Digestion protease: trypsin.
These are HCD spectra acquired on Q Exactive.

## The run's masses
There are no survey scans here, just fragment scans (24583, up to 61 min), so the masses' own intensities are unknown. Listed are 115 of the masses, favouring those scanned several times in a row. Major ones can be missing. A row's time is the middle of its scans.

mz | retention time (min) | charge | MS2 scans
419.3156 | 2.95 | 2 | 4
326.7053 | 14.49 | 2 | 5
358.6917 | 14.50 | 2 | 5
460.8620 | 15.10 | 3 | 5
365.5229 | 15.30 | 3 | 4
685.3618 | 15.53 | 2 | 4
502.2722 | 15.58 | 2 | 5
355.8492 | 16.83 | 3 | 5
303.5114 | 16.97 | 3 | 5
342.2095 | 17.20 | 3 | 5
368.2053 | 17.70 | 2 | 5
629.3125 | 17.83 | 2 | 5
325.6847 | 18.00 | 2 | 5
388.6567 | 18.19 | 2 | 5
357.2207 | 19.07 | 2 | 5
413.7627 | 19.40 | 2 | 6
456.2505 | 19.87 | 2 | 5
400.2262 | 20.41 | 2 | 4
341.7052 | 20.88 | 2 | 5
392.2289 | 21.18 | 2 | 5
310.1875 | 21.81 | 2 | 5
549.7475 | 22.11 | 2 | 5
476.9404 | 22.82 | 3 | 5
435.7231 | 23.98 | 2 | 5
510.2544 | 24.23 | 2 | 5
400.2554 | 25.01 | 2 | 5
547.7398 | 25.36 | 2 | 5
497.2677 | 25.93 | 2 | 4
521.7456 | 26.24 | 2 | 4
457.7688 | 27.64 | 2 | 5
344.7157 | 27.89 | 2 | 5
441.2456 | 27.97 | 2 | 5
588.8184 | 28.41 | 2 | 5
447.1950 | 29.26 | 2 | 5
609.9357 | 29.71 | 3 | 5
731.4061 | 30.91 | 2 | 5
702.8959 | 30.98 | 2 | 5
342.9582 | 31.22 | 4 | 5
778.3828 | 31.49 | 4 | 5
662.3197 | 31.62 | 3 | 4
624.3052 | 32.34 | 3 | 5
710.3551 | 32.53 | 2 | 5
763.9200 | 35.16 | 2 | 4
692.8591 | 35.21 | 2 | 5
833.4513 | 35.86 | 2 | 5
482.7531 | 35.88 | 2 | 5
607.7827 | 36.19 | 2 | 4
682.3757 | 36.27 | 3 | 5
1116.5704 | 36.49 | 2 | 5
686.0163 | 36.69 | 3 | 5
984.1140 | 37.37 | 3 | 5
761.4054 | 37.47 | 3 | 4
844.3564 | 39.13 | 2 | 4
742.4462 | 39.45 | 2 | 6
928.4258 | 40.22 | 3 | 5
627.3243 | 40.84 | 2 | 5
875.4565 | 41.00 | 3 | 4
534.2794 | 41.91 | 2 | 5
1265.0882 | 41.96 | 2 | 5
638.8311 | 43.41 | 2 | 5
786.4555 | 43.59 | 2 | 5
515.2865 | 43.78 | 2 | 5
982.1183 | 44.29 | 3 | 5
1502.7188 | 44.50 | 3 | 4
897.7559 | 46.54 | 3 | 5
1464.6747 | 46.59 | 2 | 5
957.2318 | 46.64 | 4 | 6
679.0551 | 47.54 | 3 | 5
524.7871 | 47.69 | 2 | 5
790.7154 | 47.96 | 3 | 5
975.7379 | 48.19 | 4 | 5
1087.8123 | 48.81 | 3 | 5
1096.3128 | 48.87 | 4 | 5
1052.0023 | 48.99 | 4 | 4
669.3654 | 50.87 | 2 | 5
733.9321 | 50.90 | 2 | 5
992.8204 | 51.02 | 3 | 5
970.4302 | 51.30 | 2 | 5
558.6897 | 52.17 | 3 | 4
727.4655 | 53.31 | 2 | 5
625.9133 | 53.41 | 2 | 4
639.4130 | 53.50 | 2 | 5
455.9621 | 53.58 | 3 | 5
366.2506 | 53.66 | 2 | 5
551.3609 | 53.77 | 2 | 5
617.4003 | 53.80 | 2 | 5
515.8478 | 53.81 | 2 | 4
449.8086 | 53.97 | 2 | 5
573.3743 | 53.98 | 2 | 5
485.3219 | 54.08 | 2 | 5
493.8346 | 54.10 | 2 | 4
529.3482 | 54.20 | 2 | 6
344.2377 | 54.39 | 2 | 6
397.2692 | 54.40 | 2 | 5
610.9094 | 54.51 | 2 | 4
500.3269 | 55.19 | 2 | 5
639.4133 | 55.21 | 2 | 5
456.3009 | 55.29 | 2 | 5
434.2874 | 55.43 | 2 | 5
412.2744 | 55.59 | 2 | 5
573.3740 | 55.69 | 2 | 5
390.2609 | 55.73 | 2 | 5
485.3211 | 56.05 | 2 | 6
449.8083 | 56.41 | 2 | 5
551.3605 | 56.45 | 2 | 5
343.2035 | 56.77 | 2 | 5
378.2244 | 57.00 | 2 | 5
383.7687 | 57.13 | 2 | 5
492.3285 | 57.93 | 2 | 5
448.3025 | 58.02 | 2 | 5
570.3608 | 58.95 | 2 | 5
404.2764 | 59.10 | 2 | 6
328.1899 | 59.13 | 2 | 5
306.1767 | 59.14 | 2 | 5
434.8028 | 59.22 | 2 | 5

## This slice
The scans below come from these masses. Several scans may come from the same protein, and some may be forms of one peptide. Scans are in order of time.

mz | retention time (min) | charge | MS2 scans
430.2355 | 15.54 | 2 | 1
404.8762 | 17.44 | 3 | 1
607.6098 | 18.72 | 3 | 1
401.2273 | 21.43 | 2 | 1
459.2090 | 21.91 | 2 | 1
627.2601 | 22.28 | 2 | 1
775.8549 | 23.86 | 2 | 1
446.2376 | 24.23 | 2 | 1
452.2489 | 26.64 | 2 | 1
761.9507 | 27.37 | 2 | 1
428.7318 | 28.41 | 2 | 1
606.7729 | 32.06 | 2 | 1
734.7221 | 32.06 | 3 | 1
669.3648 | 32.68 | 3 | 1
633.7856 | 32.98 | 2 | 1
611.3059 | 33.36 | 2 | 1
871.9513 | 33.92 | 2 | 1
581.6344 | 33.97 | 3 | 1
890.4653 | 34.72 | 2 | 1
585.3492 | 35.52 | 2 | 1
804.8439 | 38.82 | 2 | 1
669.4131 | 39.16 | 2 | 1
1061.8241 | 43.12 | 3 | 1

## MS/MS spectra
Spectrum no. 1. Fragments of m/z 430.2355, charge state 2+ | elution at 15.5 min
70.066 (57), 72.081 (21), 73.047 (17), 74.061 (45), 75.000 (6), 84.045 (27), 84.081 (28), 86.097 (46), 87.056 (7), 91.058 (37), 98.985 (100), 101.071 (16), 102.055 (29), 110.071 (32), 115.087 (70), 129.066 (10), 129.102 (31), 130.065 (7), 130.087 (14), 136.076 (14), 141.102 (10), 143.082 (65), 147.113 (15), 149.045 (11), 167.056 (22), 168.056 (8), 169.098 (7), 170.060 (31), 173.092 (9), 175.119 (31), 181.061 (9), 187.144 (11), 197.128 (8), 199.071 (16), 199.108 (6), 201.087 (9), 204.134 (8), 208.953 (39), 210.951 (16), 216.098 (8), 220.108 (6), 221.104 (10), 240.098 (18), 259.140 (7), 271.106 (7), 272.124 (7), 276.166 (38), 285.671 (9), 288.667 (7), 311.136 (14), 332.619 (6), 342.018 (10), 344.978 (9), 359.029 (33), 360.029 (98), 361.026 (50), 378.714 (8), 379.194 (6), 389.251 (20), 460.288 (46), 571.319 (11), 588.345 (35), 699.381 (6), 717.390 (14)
What each peak is: imm(T) at 74.06; imm(E-H2O) at 84.05; imm(L/I) at 86.10; imm(Q) at 101.07; imm(E) at 102.06; a2 at 115.09; b2 at 143.08; y1 at 175.12; y2-NH3 at 259.14; b3 at 272.12; y2 at 276.17; y5-H2O++ at 285.67; y3 at 389.25; y4 at 460.29; y5-NH3 at 571.32; y5 at 588.35; y6-H2O at 699.38; y6 at 717.39
Interpretation: AAEQAITR
ID confidence: 0.99

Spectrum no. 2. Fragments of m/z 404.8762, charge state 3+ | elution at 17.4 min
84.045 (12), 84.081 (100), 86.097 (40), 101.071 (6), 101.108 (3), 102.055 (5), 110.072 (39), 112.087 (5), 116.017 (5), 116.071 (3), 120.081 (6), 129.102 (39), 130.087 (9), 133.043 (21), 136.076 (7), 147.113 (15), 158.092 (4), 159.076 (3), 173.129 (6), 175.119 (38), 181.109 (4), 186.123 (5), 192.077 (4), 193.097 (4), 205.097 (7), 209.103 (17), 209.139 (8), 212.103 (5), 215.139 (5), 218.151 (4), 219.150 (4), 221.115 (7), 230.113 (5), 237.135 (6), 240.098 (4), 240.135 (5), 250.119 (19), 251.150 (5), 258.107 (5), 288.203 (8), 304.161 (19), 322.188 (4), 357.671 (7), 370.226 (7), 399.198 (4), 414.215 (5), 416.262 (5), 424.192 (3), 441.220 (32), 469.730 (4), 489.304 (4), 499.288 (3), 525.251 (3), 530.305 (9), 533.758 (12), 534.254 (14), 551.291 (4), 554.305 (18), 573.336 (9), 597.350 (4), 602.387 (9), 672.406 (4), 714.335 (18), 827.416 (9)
What each peak is: imm(E-H2O) at 84.05; imm(K-NH3) at 84.08; imm(L/I) at 86.10; imm(Q) at 101.07; a1 at 101.11; imm(E) at 102.06; imm(H) at 110.07; imm(R-NH3) at 112.09; b2-H2O++ at 120.08; imm(C(cam)) at 133.04; y1-NH3 at 158.09; y1 at 175.12; y3++ at 221.12; internal-QE-CO at 230.11; internal-QE-H2O at 240.10; b2-NH3 at 240.14; internal-LH at 251.15; internal-QE at 258.11; y2 at 304.16; y5++ at 357.67; prec-NH3+++ at 399.20; y6++ at 414.22; y3-NH3 at 424.19; y3 at 441.22; y7-H2O++ at 469.73; b4 at 499.29; y8-H2O++ at 533.76; y8-NH3++ at 534.25; y4 at 554.31; y5 at 714.34; y6 at 827.42
Interpretation: KQELC(+57.02)LHER
ID confidence: 0.99

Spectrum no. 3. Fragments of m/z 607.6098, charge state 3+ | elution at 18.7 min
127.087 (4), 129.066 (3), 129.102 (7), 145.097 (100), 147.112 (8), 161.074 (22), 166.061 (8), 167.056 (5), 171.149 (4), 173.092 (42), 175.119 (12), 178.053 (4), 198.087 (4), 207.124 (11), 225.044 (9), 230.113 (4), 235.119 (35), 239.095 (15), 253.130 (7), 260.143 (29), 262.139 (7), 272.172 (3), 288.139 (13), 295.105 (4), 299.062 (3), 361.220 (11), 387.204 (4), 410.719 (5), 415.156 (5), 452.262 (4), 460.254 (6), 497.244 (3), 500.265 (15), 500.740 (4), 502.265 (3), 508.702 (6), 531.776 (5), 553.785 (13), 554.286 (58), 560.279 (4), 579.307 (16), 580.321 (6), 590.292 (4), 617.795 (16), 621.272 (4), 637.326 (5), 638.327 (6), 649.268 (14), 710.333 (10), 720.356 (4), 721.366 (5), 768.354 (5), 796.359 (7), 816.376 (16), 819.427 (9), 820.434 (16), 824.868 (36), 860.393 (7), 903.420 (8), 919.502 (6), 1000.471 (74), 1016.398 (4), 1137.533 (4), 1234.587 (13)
What each peak is: internal-AG at 129.07; a2 at 145.10; b2 at 173.09; y1 at 175.12; internal-PH-CO at 207.12; b3 at 230.11; internal-PH at 235.12; y3 at 361.22; y9++ at 500.74; y5 at 590.29; y11++ at 617.80; y13++ at 710.33; y15++ at 796.36; y7 at 816.38; y16++ at 824.87; y17++ at 860.39; y8 at 903.42; y9 at 1000.47; y10 at 1137.53; y11 at 1234.59
Interpretation: TAGGDGQPHPSPENDSVR
ID confidence: 0.99

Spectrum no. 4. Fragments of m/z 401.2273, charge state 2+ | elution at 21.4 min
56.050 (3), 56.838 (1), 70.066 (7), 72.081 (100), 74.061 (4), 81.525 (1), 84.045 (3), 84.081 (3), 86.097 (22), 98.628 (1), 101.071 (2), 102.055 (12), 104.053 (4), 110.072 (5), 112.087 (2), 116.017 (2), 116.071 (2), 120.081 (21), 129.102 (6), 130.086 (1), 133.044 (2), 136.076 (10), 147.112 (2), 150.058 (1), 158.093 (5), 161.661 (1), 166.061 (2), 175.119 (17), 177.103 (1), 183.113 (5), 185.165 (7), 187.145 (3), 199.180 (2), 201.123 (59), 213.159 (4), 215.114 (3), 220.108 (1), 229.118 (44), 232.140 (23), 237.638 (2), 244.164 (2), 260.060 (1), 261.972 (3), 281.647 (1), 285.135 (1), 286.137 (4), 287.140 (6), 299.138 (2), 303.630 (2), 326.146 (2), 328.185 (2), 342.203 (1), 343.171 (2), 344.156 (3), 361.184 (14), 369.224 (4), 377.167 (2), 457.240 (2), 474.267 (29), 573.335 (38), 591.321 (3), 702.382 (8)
What each peak is: imm(V) at 72.08; imm(E-H2O) at 84.05; imm(L/I) at 86.10; imm(E) at 102.06; imm(R-NH3) at 112.09; y1-NH3 at 158.09; y1 at 175.12; internal-VL-CO at 185.17; a2 at 201.12; internal-VL at 213.16; y2-NH3 at 215.11; b2 at 229.12; y2 at 232.14; y4++ at 237.64; b3 at 328.19; internal-EVL at 342.20; y3-H2O at 343.17; y3-NH3 at 344.16; y3 at 361.18; y4-NH3 at 457.24; y4 at 474.27; y5 at 573.34; y6 at 702.38
Interpretation: VEVLEGR
ID confidence: 0.99

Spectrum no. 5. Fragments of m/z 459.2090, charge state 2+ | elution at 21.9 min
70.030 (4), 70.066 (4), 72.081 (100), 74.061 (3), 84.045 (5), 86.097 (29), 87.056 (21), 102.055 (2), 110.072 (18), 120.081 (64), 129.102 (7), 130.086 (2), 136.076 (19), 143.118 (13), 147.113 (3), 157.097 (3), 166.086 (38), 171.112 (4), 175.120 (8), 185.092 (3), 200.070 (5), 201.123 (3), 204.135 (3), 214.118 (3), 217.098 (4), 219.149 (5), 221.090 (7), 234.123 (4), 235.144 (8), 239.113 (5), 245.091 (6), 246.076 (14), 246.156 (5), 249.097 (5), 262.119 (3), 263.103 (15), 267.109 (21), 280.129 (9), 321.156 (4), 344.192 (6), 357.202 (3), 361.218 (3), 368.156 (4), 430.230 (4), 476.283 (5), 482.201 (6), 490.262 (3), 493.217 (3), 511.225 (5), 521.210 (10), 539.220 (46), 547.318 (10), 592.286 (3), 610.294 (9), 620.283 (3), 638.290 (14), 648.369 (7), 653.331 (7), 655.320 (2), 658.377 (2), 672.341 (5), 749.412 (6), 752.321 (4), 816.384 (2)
What each peak is: imm(V) at 72.08; imm(T) at 74.06; imm(E-H2O) at 84.05; imm(N) at 87.06; imm(E) at 102.06; imm(H) at 110.07; imm(F) at 120.08; internal-GV-CO at 129.10; internal-GV at 157.10; y1 at 166.09; internal-VN at 214.12; a2 at 239.11; b2-H2O at 249.10; y2-H2O at 262.12; y2-NH3 at 263.10; b2 at 267.11; y2 at 280.13; b3 at 368.16; b5 at 482.20; a6 at 511.23; b6-H2O at 521.21; b6 at 539.22; a7 at 610.29; b7-H2O at 620.28; b7 at 638.29
Interpretation: HETGGGVNF
ID confidence: 0.99

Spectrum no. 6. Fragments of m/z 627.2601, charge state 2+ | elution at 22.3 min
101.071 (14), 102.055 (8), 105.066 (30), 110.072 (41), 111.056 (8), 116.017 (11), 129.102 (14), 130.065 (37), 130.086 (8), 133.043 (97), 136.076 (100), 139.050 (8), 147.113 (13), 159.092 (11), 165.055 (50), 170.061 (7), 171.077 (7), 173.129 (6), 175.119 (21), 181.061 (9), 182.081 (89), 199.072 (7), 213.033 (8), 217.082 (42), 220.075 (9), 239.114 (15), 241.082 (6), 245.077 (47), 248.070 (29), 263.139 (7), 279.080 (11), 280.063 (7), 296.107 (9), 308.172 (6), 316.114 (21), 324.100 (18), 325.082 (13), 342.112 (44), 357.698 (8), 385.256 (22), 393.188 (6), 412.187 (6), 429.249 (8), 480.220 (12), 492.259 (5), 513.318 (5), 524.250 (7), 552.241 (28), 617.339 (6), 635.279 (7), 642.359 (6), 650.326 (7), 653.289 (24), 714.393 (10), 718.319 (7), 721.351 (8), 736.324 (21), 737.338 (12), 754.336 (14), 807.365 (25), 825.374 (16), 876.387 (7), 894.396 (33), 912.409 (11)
What each peak is: imm(E) at 102.06; imm(H) at 110.07; imm(C(cam)) at 133.04; imm(Y) at 136.08; y1 at 182.08; a2 at 217.08; internal-SC(+57.02)-CO at 220.08; internal-HT at 239.11; b2 at 245.08; internal-SC(+57.02) at 248.07; internal-AVH at 308.17; b3 at 316.11; y2-H2O at 324.10; y2 at 342.11; a5 at 524.25; b5 at 552.24; b6-H2O at 635.28; b6 at 653.29; b7-H2O at 736.32; b7 at 754.34; b8-H2O at 807.37; b8 at 825.37; b9-H2O at 894.40; b9 at 912.41
Interpretation: DEAVHTTASC(+57.02)Y
ID confidence: 0.99

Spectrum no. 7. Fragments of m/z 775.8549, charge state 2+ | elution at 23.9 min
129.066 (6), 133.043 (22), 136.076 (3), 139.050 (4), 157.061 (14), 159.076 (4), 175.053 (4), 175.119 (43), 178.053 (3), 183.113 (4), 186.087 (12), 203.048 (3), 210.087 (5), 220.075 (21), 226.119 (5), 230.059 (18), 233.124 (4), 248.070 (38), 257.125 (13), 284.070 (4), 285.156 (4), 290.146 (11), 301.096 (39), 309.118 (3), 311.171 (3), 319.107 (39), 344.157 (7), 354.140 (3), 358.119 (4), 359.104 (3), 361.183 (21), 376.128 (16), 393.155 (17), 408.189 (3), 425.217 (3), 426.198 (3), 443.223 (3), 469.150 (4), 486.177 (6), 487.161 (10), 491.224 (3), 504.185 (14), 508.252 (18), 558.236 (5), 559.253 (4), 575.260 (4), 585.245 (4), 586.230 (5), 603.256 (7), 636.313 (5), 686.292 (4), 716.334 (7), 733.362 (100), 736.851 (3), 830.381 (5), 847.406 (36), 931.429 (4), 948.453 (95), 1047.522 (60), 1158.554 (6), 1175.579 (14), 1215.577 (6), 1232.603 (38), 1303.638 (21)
What each peak is: internal-AG at 129.07; a1 at 133.04; internal-SA at 159.08; y1 at 175.12; internal-GQ at 186.09; a2 at 220.08; internal-PQ at 226.12; b2-H2O at 230.06; b2 at 248.07; internal-AGQ at 257.13; internal-GQV at 285.16; y2 at 290.15; b3-H2O at 301.10; b3 at 319.11; y3-NH3 at 344.16; b4-H2O at 358.12; y3 at 361.18; b4 at 376.13; internal-QVTN at 443.22; b5-H2O at 486.18; b5-NH3 at 487.16; y4-NH3 at 491.22; b5 at 504.19; y4 at 508.25; internal-PQFAD at 559.25; a6 at 575.26; b6-H2O at 585.25; b6-NH3 at 586.23; b6 at 603.26; y5 at 636.31; b7-H2O at 686.29; y6-NH3 at 716.33; y6 at 733.36; y7-NH3 at 830.38; y7 at 847.41; y8-NH3 at 931.43; y8 at 948.45; y9 at 1047.52; y10-NH3 at 1158.55; y10 at 1175.58; y11-NH3 at 1215.58; y11 at 1232.60; y12 at 1303.64
Interpretation: C(+57.02)SAGQVTNPQFADR
ID confidence: 0.99

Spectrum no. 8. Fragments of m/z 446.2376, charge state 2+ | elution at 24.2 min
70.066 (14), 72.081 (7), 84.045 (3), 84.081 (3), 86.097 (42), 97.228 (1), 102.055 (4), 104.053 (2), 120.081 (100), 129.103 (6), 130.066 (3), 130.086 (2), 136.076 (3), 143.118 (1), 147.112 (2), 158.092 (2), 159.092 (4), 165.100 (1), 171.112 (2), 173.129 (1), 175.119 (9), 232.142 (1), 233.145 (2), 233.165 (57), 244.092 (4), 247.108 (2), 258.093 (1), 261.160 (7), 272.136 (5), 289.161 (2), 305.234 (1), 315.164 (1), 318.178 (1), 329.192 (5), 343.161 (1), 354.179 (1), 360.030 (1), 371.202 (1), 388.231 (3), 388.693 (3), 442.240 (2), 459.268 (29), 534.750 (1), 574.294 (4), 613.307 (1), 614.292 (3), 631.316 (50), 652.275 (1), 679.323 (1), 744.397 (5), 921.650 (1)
What each peak is: imm(V) at 72.08; imm(L/I) at 86.10; imm(F) at 120.08; internal-LG-CO at 143.12; y1-NH3 at 158.09; internal-LG at 171.11; y1 at 175.12; a2 at 233.17; internal-GDA at 244.09; b2 at 261.16; y2-NH3 at 272.14; y2 at 289.16; b3 at 318.18; internal-GDAV at 343.16; y3-NH3 at 371.20; y3 at 388.23; y4-NH3 at 442.24; y4 at 459.27; y5 at 574.29; y6-H2O at 613.31; y6-NH3 at 614.29; y6 at 631.32; y7 at 744.40
Interpretation: FLGDAVNR
ID confidence: 0.99

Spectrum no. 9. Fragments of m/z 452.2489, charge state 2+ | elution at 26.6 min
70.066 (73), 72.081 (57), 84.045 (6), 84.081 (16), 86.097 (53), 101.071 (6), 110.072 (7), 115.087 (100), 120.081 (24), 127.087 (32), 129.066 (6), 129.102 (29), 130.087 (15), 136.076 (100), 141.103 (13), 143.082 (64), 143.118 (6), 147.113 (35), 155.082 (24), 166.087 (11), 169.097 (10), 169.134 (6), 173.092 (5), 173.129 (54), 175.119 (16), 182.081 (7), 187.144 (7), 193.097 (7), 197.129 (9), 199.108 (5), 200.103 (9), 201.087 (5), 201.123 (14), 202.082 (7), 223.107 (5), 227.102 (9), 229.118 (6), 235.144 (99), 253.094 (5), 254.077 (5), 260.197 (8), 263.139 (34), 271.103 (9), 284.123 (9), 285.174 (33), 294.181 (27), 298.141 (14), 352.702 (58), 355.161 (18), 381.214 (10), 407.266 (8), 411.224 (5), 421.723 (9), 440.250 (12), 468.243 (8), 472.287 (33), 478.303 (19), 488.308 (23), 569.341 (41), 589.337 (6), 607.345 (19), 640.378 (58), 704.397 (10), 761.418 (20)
What each peak is: imm(P) at 70.07; imm(E-H2O) at 84.05; imm(K-NH3) at 84.08; imm(L/I) at 86.10; a2 at 115.09; imm(F) at 120.08; y1-H2O at 129.10; y1-NH3 at 130.09; b2 at 143.08; y1 at 147.11; b3 at 200.10; internal-GPE at 284.12; y2 at 294.18; internal-PEA at 298.14; y6++ at 352.70; internal-AGPE at 355.16; y7++ at 381.21; y3 at 407.27; internal-PEAI at 411.22; y4 at 478.30; y5-H2O at 589.34; y5 at 607.35; y6 at 704.40; y7 at 761.42
Interpretation: AAGPEAIFK
ID confidence: 0.99

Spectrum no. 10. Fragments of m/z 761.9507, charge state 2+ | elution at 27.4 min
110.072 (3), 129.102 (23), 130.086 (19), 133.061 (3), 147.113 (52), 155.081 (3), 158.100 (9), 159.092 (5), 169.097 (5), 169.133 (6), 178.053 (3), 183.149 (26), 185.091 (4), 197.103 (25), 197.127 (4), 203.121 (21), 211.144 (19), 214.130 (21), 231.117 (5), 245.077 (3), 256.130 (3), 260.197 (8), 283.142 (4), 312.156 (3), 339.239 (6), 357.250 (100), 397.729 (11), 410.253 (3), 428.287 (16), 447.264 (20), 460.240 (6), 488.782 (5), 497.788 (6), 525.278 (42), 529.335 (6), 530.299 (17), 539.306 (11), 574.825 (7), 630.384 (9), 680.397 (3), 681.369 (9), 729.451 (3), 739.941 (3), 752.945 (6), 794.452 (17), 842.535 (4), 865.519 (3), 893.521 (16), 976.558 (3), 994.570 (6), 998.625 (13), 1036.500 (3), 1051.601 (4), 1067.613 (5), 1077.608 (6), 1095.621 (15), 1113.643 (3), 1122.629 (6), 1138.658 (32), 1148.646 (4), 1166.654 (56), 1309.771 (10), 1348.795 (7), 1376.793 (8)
What each peak is: y1-H2O at 129.10; y1-NH3 at 130.09; y1 at 147.11; internal-AP at 169.10; internal-PV-CO at 169.13; internal-PI-CO at 183.15; b2-NH3 at 197.10; internal-PV at 197.13; internal-PI at 211.14; b2 at 214.13; y2 at 260.20; internal-PVD at 312.16; y3-H2O at 339.24; y3 at 357.25; b8++ at 397.73; b4 at 410.25; y4 at 428.29; b9++ at 447.26; b10-H2O++ at 488.78; b10++ at 497.79; b5 at 525.28; y5 at 529.34; b11-H2O++ at 539.31; b12-H2O++ at 574.83; y6 at 630.38; b7 at 681.37; y7 at 729.45; prec-H2O++ at 752.95; b8 at 794.45; y8 at 842.54; b9 at 893.52; b10-H2O at 976.56; b10 at 994.57; y10 at 998.63; b11-H2O at 1077.61; b11 at 1095.62; y11 at 1113.64; a12 at 1138.66; b12-H2O at 1148.65; b12 at 1166.65; y13 at 1309.77; a14 at 1348.80; b14 at 1376.79
Interpretation: GRPVDGVLVTTAPIK
ID confidence: 0.99

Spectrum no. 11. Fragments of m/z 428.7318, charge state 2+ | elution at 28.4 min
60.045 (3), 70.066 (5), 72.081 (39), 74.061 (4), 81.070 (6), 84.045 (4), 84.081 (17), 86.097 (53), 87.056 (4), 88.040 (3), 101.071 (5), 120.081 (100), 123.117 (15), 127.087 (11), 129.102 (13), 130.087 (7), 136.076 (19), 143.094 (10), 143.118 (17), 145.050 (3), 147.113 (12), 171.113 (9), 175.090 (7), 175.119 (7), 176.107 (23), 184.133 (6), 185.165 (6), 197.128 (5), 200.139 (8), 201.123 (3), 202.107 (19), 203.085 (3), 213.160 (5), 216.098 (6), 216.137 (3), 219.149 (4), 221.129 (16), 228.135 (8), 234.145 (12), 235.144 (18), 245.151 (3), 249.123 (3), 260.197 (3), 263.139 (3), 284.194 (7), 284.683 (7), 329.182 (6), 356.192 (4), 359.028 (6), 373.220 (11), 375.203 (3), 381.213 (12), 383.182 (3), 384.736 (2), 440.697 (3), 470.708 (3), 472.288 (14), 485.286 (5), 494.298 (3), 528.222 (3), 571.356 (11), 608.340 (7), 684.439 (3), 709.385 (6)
What each peak is: imm(S) at 60.05; imm(T) at 74.06; imm(K-NH3) at 84.08; imm(L/I) at 86.10; imm(N) at 87.06; imm(F) at 120.08; y1-H2O at 129.10; y1-NH3 at 130.09; y1 at 147.11; y2-H2O at 216.14; a2 at 221.13; y2 at 234.15; b2 at 249.12; internal-TNL at 329.18; internal-NLF at 375.20; y3 at 381.21; y4 at 494.30; y5 at 608.34; y6 at 709.39
Interpretation: FTNLFSK
ID confidence: 0.95

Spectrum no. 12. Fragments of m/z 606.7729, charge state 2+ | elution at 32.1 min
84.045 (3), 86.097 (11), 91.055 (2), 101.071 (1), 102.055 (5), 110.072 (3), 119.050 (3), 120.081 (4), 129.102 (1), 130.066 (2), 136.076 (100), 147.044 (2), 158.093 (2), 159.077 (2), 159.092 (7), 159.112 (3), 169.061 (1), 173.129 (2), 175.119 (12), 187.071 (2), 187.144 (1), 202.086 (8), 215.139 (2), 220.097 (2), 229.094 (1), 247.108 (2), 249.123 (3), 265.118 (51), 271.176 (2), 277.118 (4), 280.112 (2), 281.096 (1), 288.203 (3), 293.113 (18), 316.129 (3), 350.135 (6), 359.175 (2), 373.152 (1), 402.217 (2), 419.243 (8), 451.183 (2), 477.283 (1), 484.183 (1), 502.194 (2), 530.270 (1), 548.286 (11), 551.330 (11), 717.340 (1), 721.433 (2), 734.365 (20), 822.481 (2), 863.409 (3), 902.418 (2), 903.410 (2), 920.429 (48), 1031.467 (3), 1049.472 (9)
What each peak is: imm(E-H2O) at 84.05; imm(L/I) at 86.10; imm(E) at 102.06; imm(Y) at 136.08; y1-NH3 at 158.09; internal-EG-CO at 159.08; imm(W) at 159.09; internal-EG-H2O at 169.06; y1 at 175.12; internal-EG at 187.07; a2 at 265.12; y2-NH3 at 271.18; y2 at 288.20; b2 at 293.11; internal-EW at 316.13; b3 at 350.14; y5-NH3++ at 359.18; internal-GEW at 373.15; y3-NH3 at 402.22; y3 at 419.24; internal-EGEW at 502.19; y4-H2O at 530.27; y4 at 548.29; y5-NH3 at 717.34; y5 at 734.37; y6 at 863.41; y7-H2O at 902.42; y7-NH3 at 903.41; y7 at 920.43; y8-H2O at 1031.47; y8 at 1049.47
Interpretation: YEGEWEMLR
ID confidence: 0.99

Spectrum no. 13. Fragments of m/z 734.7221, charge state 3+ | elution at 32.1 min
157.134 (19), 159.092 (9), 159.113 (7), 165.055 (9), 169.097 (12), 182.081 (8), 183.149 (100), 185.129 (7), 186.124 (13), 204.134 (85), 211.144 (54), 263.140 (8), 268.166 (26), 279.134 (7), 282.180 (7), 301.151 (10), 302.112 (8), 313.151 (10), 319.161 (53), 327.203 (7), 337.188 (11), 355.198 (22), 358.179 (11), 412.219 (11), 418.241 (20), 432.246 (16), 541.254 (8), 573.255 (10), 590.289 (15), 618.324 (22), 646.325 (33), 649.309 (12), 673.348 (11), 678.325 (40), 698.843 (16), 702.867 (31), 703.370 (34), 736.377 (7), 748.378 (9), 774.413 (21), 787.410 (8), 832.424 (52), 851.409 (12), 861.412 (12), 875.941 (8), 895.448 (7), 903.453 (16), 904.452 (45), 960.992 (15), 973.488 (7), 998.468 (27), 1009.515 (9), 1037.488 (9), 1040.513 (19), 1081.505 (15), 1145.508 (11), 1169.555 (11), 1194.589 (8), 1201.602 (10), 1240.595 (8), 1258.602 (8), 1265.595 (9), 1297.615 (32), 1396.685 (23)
What each peak is: a2 at 157.13; b2 at 185.13; internal-PLG at 268.17; b3 at 282.18; internal-GSPA at 313.15; internal-AVVG at 327.20; internal-PLGS at 355.20; y4 at 418.24; y6 at 590.29; y13++ at 649.31; y21+++ at 673.35; y14++ at 698.84; y7 at 703.37; y15++ at 748.38; y8 at 774.41; y17++ at 832.42; y18++ at 875.94; y19-H2O++ at 895.45; y9 at 903.45; y19++ at 904.45; y20++ at 960.99; y21++ at 1009.52; y10 at 1040.51; y11 at 1169.56; y12 at 1240.60; y13 at 1297.62; y14 at 1396.69
Interpretation: ALPLGSPAVVGAEHEALGDTAAR
ID confidence: 0.99

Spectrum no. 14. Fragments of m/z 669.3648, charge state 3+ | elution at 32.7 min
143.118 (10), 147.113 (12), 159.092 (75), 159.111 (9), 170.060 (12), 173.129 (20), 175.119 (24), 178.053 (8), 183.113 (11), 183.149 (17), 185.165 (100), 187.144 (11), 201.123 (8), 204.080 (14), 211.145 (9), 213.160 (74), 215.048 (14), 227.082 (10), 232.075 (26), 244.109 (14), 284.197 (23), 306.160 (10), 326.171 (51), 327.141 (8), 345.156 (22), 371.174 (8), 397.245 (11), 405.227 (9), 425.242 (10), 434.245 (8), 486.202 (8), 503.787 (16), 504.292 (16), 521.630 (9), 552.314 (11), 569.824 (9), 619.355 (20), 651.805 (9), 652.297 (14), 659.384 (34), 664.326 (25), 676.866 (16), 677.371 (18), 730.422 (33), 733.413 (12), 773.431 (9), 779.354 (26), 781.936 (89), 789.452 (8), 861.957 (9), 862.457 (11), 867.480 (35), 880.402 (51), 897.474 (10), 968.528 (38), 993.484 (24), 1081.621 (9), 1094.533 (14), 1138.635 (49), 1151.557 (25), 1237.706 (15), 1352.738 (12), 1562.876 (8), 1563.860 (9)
What each peak is: internal-TV-CO at 173.13; y1 at 175.12; internal-TV-H2O at 183.11; internal-PL-CO at 183.15; a2 at 185.17; internal-TV at 201.12; internal-AC(+57.02)-CO at 204.08; internal-PL at 211.15; b2 at 213.16; internal-AC(+57.02) at 232.08; b3 at 284.20; internal-PLD at 326.17; internal-C(+57.02)PL at 371.17; y8-H2O++ at 425.24; y8++ at 434.25; internal-C(+57.02)PLD at 486.20; y11++ at 569.82; y12++ at 619.36; y6 at 659.38; y13++ at 676.87; y13++ M+1 at 677.37; y7 at 730.42; y14++ at 733.41; y15-NH3++ at 773.43; y15++ at 781.94; y16++ at 861.96; y16++ M+1 at 862.46; y8 at 867.48; y17++ at 897.47; y9 at 968.53; y10 at 1081.62; y11 at 1138.64; y12 at 1237.71; y13 at 1352.74; y15 at 1562.88
Interpretation: IVAC(+57.02)PLDVGLTHAGTVNLR
ID confidence: 0.99

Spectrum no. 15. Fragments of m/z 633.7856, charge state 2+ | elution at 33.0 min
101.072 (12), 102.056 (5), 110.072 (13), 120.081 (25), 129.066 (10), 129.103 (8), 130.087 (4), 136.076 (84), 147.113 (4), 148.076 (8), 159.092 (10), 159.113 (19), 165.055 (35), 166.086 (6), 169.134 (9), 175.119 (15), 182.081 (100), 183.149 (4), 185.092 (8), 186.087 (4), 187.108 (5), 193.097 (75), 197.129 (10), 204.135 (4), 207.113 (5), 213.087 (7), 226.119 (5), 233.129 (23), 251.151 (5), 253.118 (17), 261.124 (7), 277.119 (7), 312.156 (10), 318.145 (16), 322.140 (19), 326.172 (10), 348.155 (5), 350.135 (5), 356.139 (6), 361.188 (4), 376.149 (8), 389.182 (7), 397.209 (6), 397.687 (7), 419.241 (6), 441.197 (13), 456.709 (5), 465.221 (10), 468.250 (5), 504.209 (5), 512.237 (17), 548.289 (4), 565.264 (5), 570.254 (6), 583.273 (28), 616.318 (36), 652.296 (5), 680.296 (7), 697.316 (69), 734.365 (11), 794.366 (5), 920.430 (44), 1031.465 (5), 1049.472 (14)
What each peak is: imm(E) at 102.06; imm(Y) at 136.08; y1 at 182.08; a2 at 185.09; b2 at 213.09; y2 at 253.12; b3 at 312.16; internal-PYG at 318.15; internal-PVE at 326.17; internal-PYGA at 389.18; internal-PVEA at 397.21; b4 at 441.20; b5 at 512.24; b6-H2O at 565.26; y5 at 570.25; b6 at 583.27; b7-NH3 at 680.30; b7 at 697.32; b8 at 794.37
Interpretation: DPVEAANPYGAY
ID confidence: 0.99

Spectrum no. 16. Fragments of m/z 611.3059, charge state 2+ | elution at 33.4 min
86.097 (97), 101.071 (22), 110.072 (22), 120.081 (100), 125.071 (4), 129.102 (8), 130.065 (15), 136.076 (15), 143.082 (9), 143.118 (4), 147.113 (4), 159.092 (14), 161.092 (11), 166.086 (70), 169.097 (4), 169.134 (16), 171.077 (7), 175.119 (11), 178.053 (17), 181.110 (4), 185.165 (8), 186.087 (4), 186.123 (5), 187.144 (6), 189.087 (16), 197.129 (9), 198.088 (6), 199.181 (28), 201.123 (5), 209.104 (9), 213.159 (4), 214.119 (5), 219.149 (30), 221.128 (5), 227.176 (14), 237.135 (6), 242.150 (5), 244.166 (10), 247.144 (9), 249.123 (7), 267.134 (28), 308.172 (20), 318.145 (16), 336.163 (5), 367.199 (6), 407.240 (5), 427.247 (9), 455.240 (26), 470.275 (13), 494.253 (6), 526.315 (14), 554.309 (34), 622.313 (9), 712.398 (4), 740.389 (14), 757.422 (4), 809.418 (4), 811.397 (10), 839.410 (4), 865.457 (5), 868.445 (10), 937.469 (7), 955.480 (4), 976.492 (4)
What each peak is: imm(Q) at 101.07; imm(H) at 110.07; imm(F) at 120.08; imm(W) at 159.09; internal-ST-CO at 161.09; y1 at 166.09; internal-ST-H2O at 171.08; internal-AH-CO at 181.11; internal-ST at 189.09; internal-AH at 209.10; a2 at 219.15; internal-HV at 237.14; b2 at 247.14; y2-H2O at 249.12; y2 at 267.13; internal-VAH at 308.17; internal-VAHV at 407.24; a4 at 427.25; b4 at 455.24; internal-AHVW at 494.25; a5 at 526.32; b5 at 554.31; a6 at 712.40; b6 at 740.39; b7 at 868.45; b8-H2O at 937.47; b8 at 955.48
Interpretation: FVAHVWQSTF
ID confidence: 0.99

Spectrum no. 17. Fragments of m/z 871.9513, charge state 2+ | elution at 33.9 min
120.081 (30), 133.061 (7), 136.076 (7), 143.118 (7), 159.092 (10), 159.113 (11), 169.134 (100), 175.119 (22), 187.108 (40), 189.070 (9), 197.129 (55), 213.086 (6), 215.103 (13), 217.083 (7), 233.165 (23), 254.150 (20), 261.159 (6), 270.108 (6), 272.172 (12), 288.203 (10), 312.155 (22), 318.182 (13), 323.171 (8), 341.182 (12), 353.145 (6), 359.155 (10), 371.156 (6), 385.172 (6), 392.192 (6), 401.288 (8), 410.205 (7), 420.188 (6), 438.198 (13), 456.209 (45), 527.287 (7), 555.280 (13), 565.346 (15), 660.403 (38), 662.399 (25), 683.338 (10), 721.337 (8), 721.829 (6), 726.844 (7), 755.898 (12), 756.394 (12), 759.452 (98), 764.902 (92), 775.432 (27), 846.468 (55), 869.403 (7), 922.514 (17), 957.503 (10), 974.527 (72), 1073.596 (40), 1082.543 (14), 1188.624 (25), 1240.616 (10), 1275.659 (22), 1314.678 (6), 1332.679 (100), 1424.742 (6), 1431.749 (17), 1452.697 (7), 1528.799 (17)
What each peak is: internal-VP-CO at 169.13; y1 at 175.12; a2 at 187.11; internal-VP at 197.13; b2 at 215.10; internal-PVG at 254.15; y2 at 288.20; b3 at 312.16; internal-PVGS at 341.18; internal-VGSD at 359.16; y3 at 401.29; internal-PVGSD at 456.21; a6 at 527.29; b6 at 555.28; y6 at 660.40; y15-H2O++ at 755.90; y15-NH3++ at 756.39; y15++ at 764.90; y7 at 775.43; y8 at 846.47; y9-NH3 at 957.50; y9 at 974.53; y10 at 1073.60; y11 at 1188.62; y12 at 1275.66; y13-H2O at 1314.68; y13 at 1332.68; y14 at 1431.75; y15 at 1528.80
Interpretation: DVPVGSDVQADSTALLR
ID confidence: 0.99

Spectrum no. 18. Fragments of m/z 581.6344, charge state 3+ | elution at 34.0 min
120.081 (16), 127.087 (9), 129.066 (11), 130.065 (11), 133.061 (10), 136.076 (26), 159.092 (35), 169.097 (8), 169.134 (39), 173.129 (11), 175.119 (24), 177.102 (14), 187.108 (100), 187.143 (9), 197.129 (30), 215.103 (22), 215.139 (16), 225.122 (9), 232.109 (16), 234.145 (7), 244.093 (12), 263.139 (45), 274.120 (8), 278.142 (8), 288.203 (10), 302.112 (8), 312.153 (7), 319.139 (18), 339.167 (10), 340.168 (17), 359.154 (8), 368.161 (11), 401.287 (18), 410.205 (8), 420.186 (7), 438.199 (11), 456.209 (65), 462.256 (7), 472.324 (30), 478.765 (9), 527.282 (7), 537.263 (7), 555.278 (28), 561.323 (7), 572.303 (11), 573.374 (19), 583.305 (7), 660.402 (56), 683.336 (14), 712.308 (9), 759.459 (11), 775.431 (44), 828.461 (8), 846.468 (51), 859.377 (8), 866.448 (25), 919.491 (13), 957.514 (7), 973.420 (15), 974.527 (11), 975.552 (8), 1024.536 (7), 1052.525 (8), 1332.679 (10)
The same neutral mass as scan 17, at another charge and at about the same time. The peaks in common include that scan's y1, y2, y3, y6, y7, y8, y9 and y13.
What each peak is: internal-VP-CO at 169.13; y1 at 175.12; a2 at 187.11; internal-VP at 197.13; b2 at 215.10; y2 at 288.20; b3 at 312.15; internal-VGSD at 359.15; y3 at 401.29; internal-PVGSD at 456.21; y4 at 472.32; y9-H2O++ at 478.77; a6 at 527.28; b6-H2O at 537.26; b6 at 555.28; y5 at 573.37; y6 at 660.40; y7 at 775.43; y8-H2O at 828.46; y8 at 846.47; y9 at 974.53; y13 at 1332.68
Interpretation: DVPVGSDVQADSTALLR
ID confidence: 0.99

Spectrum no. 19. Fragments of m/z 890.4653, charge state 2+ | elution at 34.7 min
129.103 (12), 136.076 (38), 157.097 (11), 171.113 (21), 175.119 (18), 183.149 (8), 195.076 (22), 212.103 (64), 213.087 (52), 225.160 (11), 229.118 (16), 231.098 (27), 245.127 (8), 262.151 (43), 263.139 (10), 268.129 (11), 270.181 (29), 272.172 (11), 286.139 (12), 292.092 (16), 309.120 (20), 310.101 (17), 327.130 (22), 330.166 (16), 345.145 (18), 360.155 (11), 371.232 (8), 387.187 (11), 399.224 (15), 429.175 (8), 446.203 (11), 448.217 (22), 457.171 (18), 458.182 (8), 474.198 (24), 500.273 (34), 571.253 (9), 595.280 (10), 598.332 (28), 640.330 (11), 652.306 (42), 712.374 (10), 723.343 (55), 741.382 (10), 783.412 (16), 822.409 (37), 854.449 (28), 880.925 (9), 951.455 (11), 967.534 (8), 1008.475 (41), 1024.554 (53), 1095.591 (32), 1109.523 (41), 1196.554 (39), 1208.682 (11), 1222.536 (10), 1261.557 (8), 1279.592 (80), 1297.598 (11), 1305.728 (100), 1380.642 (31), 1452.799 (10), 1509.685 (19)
What each peak is: y1 at 175.12; b2-NH3 at 195.08; b2 at 212.10; y2 at 272.17; b3-H2O at 309.12; b3-NH3 at 310.10; b3 at 327.13; internal-PDF at 360.16; a4 at 446.20; b4-NH3 at 457.17; b4 at 474.20; b5 at 571.25; y5 at 598.33; y6 at 712.37; y7 at 783.41; y8 at 854.45; y9 at 967.53; y10 at 1024.55; y11 at 1095.59; y12 at 1208.68; y13 at 1305.73; y14 at 1452.80
Interpretation: NPDFPLAGLAANPQTPR with an M+1 precursor
ID confidence: 0.99

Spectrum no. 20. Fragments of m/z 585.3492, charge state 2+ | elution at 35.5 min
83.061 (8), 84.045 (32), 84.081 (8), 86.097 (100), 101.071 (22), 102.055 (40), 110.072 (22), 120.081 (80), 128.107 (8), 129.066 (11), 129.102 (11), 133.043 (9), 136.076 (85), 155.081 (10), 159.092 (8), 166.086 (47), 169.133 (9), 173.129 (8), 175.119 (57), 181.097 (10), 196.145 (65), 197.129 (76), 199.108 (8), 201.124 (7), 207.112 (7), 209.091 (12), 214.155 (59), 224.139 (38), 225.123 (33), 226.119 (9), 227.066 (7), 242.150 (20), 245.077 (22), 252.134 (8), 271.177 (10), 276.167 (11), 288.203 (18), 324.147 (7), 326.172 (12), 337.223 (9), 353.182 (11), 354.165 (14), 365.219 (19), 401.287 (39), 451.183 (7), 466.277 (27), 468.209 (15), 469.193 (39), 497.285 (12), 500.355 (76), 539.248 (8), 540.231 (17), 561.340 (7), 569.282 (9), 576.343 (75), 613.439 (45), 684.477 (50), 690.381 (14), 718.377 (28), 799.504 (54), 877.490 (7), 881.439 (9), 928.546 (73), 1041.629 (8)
What each peak is: imm(E-H2O) at 84.05; imm(L/I) at 86.10; a1 at 101.07; imm(E) at 102.06; y1 at 175.12; a2 at 214.16; b2-H2O at 224.14; b2-NH3 at 225.12; internal-ED-H2O at 227.07; b2 at 242.15; internal-ED at 245.08; y2-NH3 at 271.18; y2 at 288.20; b3-H2O at 353.18; b3-NH3 at 354.17; y3 at 401.29; b4-H2O at 468.21; b4-NH3 at 469.19; y4 at 500.36; b5-H2O at 539.25; b5-NH3 at 540.23; prec-H2O++ at 576.34; y5 at 613.44; y6 at 684.48; y7 at 799.50; y8 at 928.55; y9 at 1041.63
Interpretation: QLEDAIVLLR
ID confidence: 0.99

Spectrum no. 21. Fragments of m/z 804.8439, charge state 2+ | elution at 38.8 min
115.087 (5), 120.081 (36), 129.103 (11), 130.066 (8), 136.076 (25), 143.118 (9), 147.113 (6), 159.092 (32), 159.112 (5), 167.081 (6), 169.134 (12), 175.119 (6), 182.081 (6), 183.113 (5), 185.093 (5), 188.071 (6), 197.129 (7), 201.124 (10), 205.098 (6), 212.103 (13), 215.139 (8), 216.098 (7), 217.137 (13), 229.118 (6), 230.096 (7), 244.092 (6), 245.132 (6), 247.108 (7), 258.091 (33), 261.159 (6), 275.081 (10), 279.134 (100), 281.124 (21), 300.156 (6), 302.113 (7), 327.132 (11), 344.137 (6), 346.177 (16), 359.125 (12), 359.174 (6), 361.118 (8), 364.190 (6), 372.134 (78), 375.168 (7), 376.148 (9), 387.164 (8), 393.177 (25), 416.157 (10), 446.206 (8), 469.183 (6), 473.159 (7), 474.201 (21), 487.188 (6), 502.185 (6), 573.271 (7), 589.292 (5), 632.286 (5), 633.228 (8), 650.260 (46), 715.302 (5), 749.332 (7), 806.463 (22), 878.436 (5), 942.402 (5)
What each peak is: imm(Y) at 136.08; imm(W) at 159.09; y1 at 182.08; a2 at 217.14; b2 at 245.13; y2 at 279.13; internal-AEV at 300.16; b3 at 359.17; internal-MND at 361.12; internal-PC(+57.02)N at 372.13; y3-H2O at 375.17; y3-NH3 at 376.15; internal-WAE at 387.16; y3 at 393.18; internal-NDW at 416.16; a4 at 446.21; internal-PC(+57.02)NP at 469.18; b4 at 474.20; y5-NH3 at 633.23; y5 at 650.26; y6 at 749.33; b8-NH3 at 942.40
Interpretation: LMNDWAEVPC(+57.02)NPY
ID confidence: 0.99

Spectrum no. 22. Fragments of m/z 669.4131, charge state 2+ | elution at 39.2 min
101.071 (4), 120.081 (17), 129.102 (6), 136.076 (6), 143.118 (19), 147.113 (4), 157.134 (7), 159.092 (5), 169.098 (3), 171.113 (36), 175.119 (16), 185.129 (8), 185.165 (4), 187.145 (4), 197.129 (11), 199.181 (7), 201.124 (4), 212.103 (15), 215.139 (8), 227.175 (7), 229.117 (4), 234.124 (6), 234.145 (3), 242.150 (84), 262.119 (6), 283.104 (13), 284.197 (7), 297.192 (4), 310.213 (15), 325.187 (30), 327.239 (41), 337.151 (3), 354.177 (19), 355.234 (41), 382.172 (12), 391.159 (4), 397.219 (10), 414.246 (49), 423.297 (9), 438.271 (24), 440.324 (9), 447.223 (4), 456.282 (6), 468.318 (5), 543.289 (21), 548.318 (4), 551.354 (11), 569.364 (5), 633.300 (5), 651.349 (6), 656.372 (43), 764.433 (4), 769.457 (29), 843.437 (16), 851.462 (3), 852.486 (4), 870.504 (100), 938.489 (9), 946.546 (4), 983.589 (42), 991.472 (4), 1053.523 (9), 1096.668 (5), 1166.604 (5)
What each peak is: a2 at 143.12; internal-AL-CO at 157.13; internal-PA at 169.10; b2 at 171.11; y1 at 175.12; internal-AL at 185.13; internal-IT-CO at 187.15; internal-IT-H2O at 197.13; internal-LI-CO at 199.18; internal-IT at 215.14; internal-LI at 227.18; b3 at 242.15; a4 at 327.24; b4 at 355.23; y4-NH3 at 397.22; y4 at 414.25; a5 at 440.32; b5 at 468.32; y5 at 543.29; b6-H2O at 551.35; b6 at 569.36; y6 at 656.37; y7 at 769.46; y8-H2O at 852.49; y8 at 870.50; y9 at 983.59; y10 at 1096.67
Interpretation: LGALITLLEPAAR
ID confidence: 0.99

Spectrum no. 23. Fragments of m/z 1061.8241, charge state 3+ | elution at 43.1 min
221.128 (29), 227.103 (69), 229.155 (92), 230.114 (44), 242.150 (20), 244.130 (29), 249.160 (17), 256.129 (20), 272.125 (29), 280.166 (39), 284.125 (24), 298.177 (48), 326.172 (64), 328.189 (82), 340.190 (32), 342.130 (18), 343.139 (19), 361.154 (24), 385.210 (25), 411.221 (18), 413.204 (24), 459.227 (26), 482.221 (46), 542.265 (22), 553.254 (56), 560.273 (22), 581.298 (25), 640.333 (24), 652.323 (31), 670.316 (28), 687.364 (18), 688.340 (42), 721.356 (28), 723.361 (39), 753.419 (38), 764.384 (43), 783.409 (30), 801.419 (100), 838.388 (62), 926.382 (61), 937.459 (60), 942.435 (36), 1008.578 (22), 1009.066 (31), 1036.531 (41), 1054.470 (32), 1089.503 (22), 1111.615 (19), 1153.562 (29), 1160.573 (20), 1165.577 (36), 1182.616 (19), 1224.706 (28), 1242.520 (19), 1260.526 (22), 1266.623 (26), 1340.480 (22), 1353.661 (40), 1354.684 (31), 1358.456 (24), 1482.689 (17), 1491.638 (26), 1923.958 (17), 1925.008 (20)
What each peak is: internal-AVA at 242.15; internal-SPL-H2O at 280.17; internal-SPL at 298.18; internal-EVV at 328.19; internal-PLE at 340.19; internal-VVDA at 385.21; internal-DSPL at 413.20; y3 at 482.22; y4 at 553.25; y5 at 652.32; y6 at 723.36; y7 at 838.39; y8 at 937.46; b9 at 942.44; y9 at 1036.53; b10 at 1089.50; y10 at 1165.58; y11 at 1266.62; y12 at 1353.66; y13 at 1482.69; b14 at 1491.64
Interpretation: C(+57.02)PPNTTTGLFAEDSPLESTEVVDAVAC(+57.02)FR
ID confidence: 0.99

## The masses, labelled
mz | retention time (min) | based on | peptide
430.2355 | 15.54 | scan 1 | AAEQAITR
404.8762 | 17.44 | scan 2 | KQELC(+57.02)LHER
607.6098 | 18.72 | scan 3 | TAGGDGQPHPSPENDSVR
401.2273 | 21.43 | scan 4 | VEVLEGR
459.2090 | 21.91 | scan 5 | HETGGGVNF
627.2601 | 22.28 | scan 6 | DEAVHTTASC(+57.02)Y
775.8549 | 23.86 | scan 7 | C(+57.02)SAGQVTNPQFADR
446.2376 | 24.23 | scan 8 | FLGDAVNR
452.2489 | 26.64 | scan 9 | AAGPEAIFK
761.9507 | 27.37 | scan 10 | GRPVDGVLVTTAPIK
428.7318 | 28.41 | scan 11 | FTNLFSK
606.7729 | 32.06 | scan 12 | YEGEWEMLR
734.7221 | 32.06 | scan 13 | ALPLGSPAVVGAEHEALGDTAAR
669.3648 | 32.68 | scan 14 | IVAC(+57.02)PLDVGLTHAGTVNLR
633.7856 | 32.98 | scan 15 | DPVEAANPYGAY
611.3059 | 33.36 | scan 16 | FVAHVWQSTF
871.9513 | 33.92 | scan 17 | DVPVGSDVQADSTALLR
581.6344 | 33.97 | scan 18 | DVPVGSDVQADSTALLR
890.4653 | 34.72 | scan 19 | NPDFPLAGLAANPQTPR with an M+1 precursor
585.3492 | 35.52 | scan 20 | QLEDAIVLLR
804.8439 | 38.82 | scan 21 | LMNDWAEVPC(+57.02)NPY
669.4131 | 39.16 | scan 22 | LGALITLLEPAAR
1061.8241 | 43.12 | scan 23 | C(+57.02)PPNTTTGLFAEDSPLESTEVVDAVAC(+57.02)FR